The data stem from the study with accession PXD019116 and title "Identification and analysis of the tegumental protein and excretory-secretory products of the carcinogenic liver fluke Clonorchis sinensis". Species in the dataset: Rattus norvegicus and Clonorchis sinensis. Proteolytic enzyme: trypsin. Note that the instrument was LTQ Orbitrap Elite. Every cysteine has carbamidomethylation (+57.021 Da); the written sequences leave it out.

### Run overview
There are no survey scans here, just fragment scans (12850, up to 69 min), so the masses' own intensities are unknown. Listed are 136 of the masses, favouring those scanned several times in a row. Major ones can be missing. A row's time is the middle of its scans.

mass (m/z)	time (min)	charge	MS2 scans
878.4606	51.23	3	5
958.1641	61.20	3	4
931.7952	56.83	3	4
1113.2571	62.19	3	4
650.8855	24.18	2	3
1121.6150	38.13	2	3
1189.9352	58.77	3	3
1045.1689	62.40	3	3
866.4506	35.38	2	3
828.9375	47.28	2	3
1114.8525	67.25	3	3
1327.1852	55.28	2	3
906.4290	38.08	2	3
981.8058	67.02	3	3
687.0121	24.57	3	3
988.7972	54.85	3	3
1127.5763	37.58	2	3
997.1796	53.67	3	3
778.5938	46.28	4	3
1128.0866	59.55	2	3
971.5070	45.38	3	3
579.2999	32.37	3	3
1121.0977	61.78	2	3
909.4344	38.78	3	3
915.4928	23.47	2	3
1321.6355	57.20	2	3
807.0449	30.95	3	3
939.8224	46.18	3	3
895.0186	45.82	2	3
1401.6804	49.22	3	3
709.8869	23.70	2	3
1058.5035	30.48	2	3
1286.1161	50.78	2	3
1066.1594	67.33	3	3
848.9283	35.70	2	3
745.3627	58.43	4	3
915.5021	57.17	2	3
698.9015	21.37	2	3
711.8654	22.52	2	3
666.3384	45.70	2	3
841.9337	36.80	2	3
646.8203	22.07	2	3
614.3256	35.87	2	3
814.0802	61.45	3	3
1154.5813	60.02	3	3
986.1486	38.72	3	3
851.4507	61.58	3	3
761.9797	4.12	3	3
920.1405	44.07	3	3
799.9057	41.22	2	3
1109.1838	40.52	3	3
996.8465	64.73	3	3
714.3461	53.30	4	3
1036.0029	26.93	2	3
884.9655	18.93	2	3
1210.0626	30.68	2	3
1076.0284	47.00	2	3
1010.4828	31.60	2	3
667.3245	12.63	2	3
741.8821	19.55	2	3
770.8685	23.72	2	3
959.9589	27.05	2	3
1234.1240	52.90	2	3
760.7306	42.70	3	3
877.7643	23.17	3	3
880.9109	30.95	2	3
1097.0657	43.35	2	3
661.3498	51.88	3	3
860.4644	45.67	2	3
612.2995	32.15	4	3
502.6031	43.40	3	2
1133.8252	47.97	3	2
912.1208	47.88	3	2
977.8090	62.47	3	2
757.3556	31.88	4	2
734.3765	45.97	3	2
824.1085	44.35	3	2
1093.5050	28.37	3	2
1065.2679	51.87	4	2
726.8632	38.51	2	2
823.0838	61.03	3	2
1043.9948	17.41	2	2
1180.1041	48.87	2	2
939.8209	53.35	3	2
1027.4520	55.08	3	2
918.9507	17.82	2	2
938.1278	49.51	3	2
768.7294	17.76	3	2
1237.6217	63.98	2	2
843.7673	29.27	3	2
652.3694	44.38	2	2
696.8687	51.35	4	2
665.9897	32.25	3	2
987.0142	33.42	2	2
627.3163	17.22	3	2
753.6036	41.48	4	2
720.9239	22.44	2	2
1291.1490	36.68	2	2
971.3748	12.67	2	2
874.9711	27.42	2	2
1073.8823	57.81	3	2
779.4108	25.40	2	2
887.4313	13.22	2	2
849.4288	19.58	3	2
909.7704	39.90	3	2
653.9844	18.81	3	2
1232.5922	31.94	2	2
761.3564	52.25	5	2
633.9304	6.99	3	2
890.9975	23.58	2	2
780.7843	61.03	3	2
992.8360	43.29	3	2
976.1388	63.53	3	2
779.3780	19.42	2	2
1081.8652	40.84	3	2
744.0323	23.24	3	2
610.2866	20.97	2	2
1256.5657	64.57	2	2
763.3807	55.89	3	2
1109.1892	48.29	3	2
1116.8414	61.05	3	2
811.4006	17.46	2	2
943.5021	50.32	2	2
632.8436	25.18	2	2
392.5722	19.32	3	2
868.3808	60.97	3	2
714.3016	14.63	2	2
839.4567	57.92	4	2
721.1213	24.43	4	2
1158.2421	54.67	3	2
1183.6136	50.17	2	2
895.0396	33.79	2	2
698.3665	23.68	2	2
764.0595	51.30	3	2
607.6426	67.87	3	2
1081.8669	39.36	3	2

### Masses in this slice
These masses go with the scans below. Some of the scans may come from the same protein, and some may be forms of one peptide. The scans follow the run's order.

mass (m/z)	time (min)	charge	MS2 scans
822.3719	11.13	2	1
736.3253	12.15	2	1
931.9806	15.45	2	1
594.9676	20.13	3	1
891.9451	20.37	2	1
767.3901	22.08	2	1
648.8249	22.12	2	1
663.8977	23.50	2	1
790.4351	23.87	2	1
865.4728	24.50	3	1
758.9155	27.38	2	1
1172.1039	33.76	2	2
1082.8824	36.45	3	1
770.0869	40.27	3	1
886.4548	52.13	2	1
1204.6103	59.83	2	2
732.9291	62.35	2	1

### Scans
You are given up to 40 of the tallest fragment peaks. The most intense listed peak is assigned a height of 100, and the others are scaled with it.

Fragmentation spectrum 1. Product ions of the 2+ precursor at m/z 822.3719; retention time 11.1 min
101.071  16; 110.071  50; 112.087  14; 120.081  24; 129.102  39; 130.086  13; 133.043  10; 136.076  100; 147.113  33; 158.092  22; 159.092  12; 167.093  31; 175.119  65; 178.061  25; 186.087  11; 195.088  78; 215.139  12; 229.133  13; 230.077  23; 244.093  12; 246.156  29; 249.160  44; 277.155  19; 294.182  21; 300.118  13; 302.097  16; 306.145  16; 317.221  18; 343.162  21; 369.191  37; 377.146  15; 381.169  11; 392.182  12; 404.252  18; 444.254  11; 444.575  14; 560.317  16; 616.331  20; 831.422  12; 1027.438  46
Identified fragments:
* 175.119 = y1
* 246.156 = y2
* 195.088 = b2
* 381.169 = b3
* 158.092 = y1-NH3
* 229.133 = y2-NH3
* 167.093 = a2
* 110.071 = H immonium
* 112.087 = R-NH3 immonium
* 133.043 = C(cam) immonium
* 159.092 = W immonium
Top candidate: GHWENCEGSVIEAR - 90%

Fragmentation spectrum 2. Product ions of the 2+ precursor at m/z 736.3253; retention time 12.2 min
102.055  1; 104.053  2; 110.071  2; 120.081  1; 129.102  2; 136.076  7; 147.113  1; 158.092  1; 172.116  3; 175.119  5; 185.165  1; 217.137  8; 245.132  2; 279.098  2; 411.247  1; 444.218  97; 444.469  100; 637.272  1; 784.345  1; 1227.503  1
Identified fragments:
* 175.119 = y1
* 637.272 = y5
* 784.345 = y6
* 1227.503 = y11
* 245.132 = b2
* 158.092 = y1-NH3
* 217.137 = a2
* 102.055 = E immonium
* 104.053 = M immonium
* 120.081 = F immonium
Top candidate: MLAGGEEFSSQCR - 90%

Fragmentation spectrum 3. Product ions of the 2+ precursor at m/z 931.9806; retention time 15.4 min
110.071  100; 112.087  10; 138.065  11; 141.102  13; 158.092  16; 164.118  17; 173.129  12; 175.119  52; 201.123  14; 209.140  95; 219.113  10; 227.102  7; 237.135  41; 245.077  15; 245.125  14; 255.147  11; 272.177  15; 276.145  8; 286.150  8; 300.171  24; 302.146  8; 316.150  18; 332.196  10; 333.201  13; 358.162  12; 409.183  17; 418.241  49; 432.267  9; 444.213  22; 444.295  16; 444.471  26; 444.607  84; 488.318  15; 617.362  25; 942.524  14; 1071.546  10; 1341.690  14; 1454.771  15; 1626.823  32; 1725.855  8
Identified fragments:
* 175.119 = y1
* 942.524 = y9
* 1071.546 = y10
* 1341.690 = y13
* 1454.771 = y14
* 1626.823 = y16
* 237.135 = b2
* 409.183 = b4
* 158.092 = y1-NH3
* 286.150 = y2-NH3
* 276.145 = b3-H2O
* 209.140 = a2
* 110.071 = H immonium
* 112.087 = R-NH3 immonium
Top candidate: HVGDLGNVEANAQGVVQR - 90%

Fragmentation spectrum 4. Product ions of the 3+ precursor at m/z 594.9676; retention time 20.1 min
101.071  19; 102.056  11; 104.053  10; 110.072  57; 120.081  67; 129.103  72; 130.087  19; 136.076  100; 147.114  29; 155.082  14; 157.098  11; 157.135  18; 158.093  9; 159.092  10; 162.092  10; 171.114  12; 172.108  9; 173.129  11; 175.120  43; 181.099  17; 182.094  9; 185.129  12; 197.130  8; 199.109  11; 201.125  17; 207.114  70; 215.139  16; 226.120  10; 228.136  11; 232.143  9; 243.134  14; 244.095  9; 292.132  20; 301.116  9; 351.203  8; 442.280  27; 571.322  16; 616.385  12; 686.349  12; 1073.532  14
Identified fragments:
* 175.120 = y1
* 232.143 = y2
* 442.280 = y4
* 571.322 = y5
* 686.349 = y6
* 1073.532 = y10
* 158.093 = y1-NH3
* 207.114 = a2
* 157.135 = internal AL-CO
* 171.114 = internal LG
* 173.129 = internal LS-CO
* 185.129 = internal AL
* 201.125 = internal LS
* 292.132 = internal YQ
* 101.071 = Q immonium
* 102.056 = E immonium
* 120.081 = F immonium
* 136.076 = Y immonium
Top candidate: SFYQALSGDKDEPLGR - 90%

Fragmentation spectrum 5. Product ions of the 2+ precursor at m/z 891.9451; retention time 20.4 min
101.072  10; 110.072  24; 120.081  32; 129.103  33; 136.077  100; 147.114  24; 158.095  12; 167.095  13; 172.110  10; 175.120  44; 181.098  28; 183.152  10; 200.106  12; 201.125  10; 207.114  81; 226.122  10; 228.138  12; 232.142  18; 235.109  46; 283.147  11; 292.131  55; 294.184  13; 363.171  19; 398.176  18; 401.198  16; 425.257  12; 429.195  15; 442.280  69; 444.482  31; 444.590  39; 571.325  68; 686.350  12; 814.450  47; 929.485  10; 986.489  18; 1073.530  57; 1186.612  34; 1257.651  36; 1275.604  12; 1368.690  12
Same neutral mass as scan 4, in a different charge state and at about the same time. Shared peaks include scan 4's y1, y2, y4, y5, y6 and y10.
Identified fragments:
* 175.120 = y1
* 232.142 = y2
* 442.280 = y4
* 571.325 = y5
* 686.350 = y6
* 814.450 = y7
* 986.489 = y9
* 1073.530 = y10
* 1186.612 = y11
* 1257.651 = y12
* 235.109 = b2
* 398.176 = b3
* 158.095 = y1-NH3
* 425.257 = y4-NH3
* 1368.690 = y13-NH3
* 207.114 = a2
* 172.110 = internal QA-CO
* 200.106 = internal QA
* 201.125 = internal LS
* 292.131 = internal YQ
* 363.171 = internal YQA
* 101.072 = Q immonium
* 120.081 = F immonium
* 136.077 = Y immonium
Top candidate: SFYQALSGDKDEPLGR - 99%

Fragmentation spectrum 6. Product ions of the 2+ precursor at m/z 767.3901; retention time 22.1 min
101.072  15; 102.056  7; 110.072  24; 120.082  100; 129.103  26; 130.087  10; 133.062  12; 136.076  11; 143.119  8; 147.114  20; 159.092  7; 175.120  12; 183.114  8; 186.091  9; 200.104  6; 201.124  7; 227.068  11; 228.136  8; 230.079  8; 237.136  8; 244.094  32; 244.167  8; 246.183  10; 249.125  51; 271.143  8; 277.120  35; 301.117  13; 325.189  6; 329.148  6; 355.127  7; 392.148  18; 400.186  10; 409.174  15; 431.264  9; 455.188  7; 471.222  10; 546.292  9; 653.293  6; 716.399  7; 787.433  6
Identified fragments:
* 147.114 = y1
* 246.183 = y2
* 431.264 = y4
* 546.292 = y5
* 716.399 = y7
* 787.433 = y8
* 277.120 = b2
* 392.148 = b3
* 129.103 = y1-H2O
* 130.087 = y1-NH3
* 249.125 = a2
* 200.104 = internal QA
* 228.136 = internal QV
* 230.079 = internal DN
* 244.094 = internal DQ
* 271.143 = internal QAA
* 301.117 = internal DNA
* 329.148 = internal VDN
* 400.186 = internal AVDN
* 471.222 = internal DQVQ
* 101.072 = Q immonium
* 102.056 = E immonium
* 120.082 = F immonium
Top candidate: FEDQVQAAVDNAVK - 99%

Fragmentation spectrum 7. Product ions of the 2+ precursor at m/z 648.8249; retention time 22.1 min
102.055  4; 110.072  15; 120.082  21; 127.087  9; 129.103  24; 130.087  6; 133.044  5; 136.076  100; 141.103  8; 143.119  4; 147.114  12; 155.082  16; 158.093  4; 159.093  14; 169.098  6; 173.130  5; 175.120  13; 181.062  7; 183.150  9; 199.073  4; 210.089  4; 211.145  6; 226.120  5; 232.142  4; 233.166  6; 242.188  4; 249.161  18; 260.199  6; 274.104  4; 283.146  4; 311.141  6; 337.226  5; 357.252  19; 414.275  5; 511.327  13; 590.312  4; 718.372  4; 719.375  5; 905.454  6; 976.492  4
Identified fragments:
* 147.114 = y1
* 260.199 = y2
* 357.252 = y3
* 414.275 = y4
* 511.327 = y5
* 129.103 = y1-H2O
* 130.087 = y1-NH3
* 242.188 = y2-H2O
* 249.161 = a2
* 127.087 = internal PG-CO
* 155.082 = internal PG
* 183.150 = internal PL-CO
* 211.145 = internal PL
* 120.082 = F immonium
* 133.044 = C(cam) immonium
* 136.076 = Y immonium
Top candidate: YLSDFCPGPLK - 99%

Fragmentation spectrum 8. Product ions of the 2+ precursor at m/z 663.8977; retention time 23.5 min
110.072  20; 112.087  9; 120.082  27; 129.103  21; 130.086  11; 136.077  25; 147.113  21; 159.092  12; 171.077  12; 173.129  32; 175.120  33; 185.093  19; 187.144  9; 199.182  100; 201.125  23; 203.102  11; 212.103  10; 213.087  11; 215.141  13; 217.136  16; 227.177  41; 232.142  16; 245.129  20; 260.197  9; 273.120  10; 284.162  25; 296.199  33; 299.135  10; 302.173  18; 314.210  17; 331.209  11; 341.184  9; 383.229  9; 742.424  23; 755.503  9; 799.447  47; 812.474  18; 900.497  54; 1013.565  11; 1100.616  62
Identified fragments:
* 175.120 = y1
* 232.142 = y2
* 331.209 = y3
* 742.424 = y7
* 799.447 = y8
* 900.497 = y9
* 1100.616 = y11
* 227.177 = b2
* 314.210 = b3
* 296.199 = b3-H2O
* 199.182 = a2
* 173.129 = internal IS-CO
* 187.144 = internal LT-CO
* 201.125 = internal IS
* 212.103 = internal PN
* 215.141 = internal LT
* 284.162 = internal SLT-H2O
* 299.135 = internal PNS
* 302.173 = internal SLT
* 112.087 = R-NH3 immonium
Top candidate: IISLTGPNSIVGR - 99%

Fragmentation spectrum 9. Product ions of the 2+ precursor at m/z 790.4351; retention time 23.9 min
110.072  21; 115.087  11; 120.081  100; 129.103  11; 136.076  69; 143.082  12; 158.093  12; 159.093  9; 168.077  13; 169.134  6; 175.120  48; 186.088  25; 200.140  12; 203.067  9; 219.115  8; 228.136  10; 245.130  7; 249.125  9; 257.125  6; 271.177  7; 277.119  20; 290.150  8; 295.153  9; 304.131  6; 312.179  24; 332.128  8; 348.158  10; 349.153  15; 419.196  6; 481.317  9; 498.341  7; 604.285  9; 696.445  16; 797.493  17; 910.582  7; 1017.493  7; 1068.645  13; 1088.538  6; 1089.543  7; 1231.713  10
Identified fragments: none
Top candidate: not identified

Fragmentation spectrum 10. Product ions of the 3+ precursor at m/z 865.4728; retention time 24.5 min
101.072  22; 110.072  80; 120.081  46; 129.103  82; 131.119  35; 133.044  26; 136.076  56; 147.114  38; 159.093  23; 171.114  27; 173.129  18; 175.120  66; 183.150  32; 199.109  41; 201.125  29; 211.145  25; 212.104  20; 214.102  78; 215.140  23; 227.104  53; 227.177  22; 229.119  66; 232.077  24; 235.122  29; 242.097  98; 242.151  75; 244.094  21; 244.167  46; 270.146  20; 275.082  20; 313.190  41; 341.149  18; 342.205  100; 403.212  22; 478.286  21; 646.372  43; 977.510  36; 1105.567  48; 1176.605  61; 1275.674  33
Identified fragments: none
Top candidate: no confident match

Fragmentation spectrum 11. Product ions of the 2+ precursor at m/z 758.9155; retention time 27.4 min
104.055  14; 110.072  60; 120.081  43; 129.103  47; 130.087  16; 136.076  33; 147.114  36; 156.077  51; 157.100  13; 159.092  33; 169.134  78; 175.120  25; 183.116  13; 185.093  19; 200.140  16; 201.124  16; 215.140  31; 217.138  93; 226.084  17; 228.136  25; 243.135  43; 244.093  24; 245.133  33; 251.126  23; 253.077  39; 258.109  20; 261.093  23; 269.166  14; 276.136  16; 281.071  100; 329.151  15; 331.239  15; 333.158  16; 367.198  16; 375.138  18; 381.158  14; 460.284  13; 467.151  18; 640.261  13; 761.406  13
Identified fragments: none
Top candidate: unidentified

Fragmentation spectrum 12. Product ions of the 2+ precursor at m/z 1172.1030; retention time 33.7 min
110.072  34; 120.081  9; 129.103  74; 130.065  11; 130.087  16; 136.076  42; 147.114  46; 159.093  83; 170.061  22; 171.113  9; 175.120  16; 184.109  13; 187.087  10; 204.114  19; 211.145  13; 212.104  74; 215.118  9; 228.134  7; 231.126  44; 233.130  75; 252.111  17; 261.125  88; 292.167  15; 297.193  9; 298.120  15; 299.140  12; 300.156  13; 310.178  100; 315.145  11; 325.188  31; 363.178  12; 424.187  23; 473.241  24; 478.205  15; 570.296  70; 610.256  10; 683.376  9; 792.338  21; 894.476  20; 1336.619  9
Identified fragments: none
Top candidate: none found

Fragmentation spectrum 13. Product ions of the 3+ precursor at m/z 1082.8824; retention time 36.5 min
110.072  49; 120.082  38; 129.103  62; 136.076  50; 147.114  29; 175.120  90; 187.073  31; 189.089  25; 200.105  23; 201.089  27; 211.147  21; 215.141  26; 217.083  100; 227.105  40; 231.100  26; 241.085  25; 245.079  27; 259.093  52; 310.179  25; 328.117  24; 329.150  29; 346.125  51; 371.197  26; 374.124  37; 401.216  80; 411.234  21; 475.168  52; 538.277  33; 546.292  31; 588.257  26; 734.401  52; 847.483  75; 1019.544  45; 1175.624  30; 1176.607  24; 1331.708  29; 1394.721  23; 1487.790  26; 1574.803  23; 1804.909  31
Identified fragments:
* 175.120 = y1
* 401.216 = y3
* 538.277 = y4
* 734.401 = y6
* 847.483 = y7
* 1019.544 = y9
* 1175.624 = y11
* 1331.708 = y13
* 1487.790 = y15
* 1804.909 = y18
* 217.083 = b2
* 346.125 = b3
* 475.168 = b4
* 588.257 = b5
* 328.117 = b3-H2O
* 189.089 = a2
* 187.073 = internal GE
* 200.105 = internal QA
* 201.089 = internal EA
* 211.147 = internal LP
* 227.105 = internal PE
* 231.100 = internal TE
* 241.085 = internal EE-H2O
* 245.079 = internal DE
* 259.093 = internal EE
* 329.150 = internal AEQ
* 371.197 = internal LGEA
* 374.124 = internal DEE
* 110.072 = H immonium
Top candidate: TDEELLGEAEQAGVTESGVGVGVGDLPVHPER - 90%

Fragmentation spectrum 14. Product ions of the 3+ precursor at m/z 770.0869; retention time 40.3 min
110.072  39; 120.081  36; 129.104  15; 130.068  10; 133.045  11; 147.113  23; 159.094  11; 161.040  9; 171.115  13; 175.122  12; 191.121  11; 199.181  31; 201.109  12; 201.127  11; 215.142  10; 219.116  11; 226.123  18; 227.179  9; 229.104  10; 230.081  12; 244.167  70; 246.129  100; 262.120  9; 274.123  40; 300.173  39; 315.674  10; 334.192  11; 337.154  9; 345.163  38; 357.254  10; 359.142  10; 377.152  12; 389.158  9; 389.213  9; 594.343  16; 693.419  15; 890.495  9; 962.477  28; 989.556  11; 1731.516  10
Identified fragments:
* 147.113 = y1
* 244.167 = y2
* 357.254 = y3
* 274.123 = b2
* 345.163 = b3
* 129.104 = y1-H2O
* 133.045 = a1
* 246.129 = a2
* 191.121 = internal AF-CO
* 219.116 = internal AF
* 230.081 = internal ND
* 262.120 = internal FN
* 334.192 = internal PVH
* 594.343 = internal PVHFL
* 110.072 = H immonium
* 120.081 = F immonium
Top candidate: CLAFNDIEPQAPVHFLVIPK - 70%

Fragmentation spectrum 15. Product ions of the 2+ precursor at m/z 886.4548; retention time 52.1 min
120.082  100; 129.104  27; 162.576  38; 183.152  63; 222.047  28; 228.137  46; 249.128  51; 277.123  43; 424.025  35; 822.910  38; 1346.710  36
Identified fragments:
* 1346.710 = y11
* 277.123 = y2-NH3
* 120.082 = F immonium
Top candidate: KCHFYIHLKPPGFQ - 45%

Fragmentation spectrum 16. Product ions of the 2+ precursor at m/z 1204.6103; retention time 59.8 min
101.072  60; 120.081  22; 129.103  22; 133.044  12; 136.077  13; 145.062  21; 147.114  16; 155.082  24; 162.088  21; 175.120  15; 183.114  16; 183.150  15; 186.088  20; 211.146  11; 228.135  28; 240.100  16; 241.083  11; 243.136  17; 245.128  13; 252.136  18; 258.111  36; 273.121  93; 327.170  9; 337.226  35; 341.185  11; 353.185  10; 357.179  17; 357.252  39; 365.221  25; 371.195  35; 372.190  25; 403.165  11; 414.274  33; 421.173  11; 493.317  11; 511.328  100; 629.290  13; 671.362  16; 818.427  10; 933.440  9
Against scan 7, this peptide measures about 1111.57 Da heavier. Shared peaks include that scan's y1, y3, y4 and y5.
Identified fragments:
* 147.114 = y1
* 357.252 = y3
* 414.274 = y4
* 511.328 = y5
* 671.362 = y6
* 818.427 = y7
* 145.062 = b2
* 273.121 = b3
* 372.190 = b4
* 629.290 = b6
* 129.103 = y1-H2O
* 245.128 = a3
* 155.082 = internal PG
* 183.150 = internal PL-CO
* 186.088 = internal GQ
* 211.146 = internal PL
* 228.135 = internal QV
* 240.100 = internal QE-H2O
* 243.136 = internal EL
* 252.136 = internal PGP
* 258.111 = internal QE
* 353.185 = internal QEL-H2O
* 357.179 = internal VQE
* 365.221 = internal PGPL
* 371.195 = internal QEL
* 403.165 = internal EQY-H2O
* 421.173 = internal EQY
* 101.072 = Q immonium
* 120.081 = F immonium
* 133.044 = C(cam) immonium
* 136.077 = Y immonium
Top candidate: SGQVQELIEQYLSDFCPGPLK - 99%

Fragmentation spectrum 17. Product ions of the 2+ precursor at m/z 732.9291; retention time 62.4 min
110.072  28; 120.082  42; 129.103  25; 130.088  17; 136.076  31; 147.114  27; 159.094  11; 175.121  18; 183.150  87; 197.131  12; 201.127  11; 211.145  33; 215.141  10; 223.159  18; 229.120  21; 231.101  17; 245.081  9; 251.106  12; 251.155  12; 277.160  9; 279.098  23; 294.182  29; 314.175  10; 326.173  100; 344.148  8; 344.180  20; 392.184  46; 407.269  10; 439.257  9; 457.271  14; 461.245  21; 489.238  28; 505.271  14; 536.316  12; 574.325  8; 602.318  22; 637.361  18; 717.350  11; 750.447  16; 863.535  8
Identified fragments:
* 147.114 = y1
* 294.182 = y2
* 407.269 = y3
* 536.316 = y4
* 637.361 = y5
* 750.447 = y6
* 863.535 = y7
* 211.145 = b2
* 439.257 = b4
* 602.318 = b5
* 129.103 = y1-H2O
* 130.088 = y1-NH3
* 277.160 = y2-NH3
* 183.150 = a2
* 574.325 = a5
* 197.131 = internal LT-H2O
* 215.141 = internal LT
* 229.120 = internal LD
* 231.101 = internal TE
* 251.106 = internal DY-CO
* 279.098 = internal DY
* 326.173 = internal PLD
* 392.184 = internal LDY
* 457.271 = internal ILTE
* 489.238 = internal PLDY
* 505.271 = internal LDYI
* 120.082 = F immonium
* 136.076 = Y immonium
Top candidate: IPLDYILTELFK - 99%

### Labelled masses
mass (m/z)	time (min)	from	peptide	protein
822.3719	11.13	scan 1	GHWENCEGSVIEAR	Desmoplakin SH3 domain-containing protein (G7YHW9)
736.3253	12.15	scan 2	MLAGGEEFSSQCR	Hydroxysteroid dehydrogenase-like protein 2 (A0A8T1M2T9)
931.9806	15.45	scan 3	HVGDLGNVEANAQGVVQR	Superoxide dismutase [Cu-Zn] (A0A3R7GZB4)
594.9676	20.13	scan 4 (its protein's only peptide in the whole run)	SFYQALSGDKDEPLGR	Endoplasmin (A0A8T1M5R9) (rests on one peptide)
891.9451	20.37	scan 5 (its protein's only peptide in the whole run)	SFYQALSGDKDEPLGR	Endoplasmin (A0A8T1M5R9) (rests on one peptide)
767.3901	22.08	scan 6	FEDQVQAAVDNAVK	Hydroxysteroid dehydrogenase-like protein 2 (A0A8T1M2T9)
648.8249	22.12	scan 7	YLSDFCPGPLK	Saposin B-type domain-containing protein (G7YWY1)
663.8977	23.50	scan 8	IISLTGPNSIVGR	Superoxide dismutase [Cu-Zn] (A0A3R7GZB4)
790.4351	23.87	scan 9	unlabelled	-
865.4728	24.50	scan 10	unlabelled	-
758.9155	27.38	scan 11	unlabelled	-
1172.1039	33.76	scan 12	unlabelled	-
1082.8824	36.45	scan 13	TDEELLGEAEQAGVTESGVGVGVGDLPVHPER	Desmoplakin SH3 domain-containing protein (G7YHW9)
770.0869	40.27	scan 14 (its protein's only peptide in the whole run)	CLAFNDIEPQAPVHFLVIPK (uncertain)	Histidine triad nucleotide-binding protein 2 mitochondrial (G7YJ78), if the peptide is right (rests on one peptide)
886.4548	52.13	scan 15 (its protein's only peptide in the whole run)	KCHFYIHLKPPGFQ (only a guess)	RCG36960 (A6HUA7), if the peptide is right (rests on one peptide)
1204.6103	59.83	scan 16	SGQVQELIEQYLSDFCPGPLK	Saposin B-type domain-containing protein (G7YWY1)
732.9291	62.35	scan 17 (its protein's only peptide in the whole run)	IPLDYILTELFK	Protein-serine/threonine kinase (A0A8T1M812) (rests on one peptide)

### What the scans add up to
- Scans 1 and 13: 2 peptides of Desmoplakin SH3 domain-containing protein (CLF_108314, G7YHW9). These scans cover residues 152-165 and 1139-1170 of its 2586 residues.
- Scans 2 and 6: 2 peptides of Hydroxysteroid dehydrogenase-like protein 2 (CSKR_104605, A0A8T1M2T9). These scans cover residues 75-88 and 207-219 of its 404 residues.
- Scans 3 and 8: 2 peptides of Superoxide dismutase [Cu-Zn] (CSKR_108723, A0A3R7GZB4). These scans cover residues 79-96 and 102-114 of its 218 residues.
- Scans 7 and 16: 2 peptides of Saposin B-type domain-containing protein (CLF_112758, G7YWY1). These scans cover residues 49-69 of its 120 residues.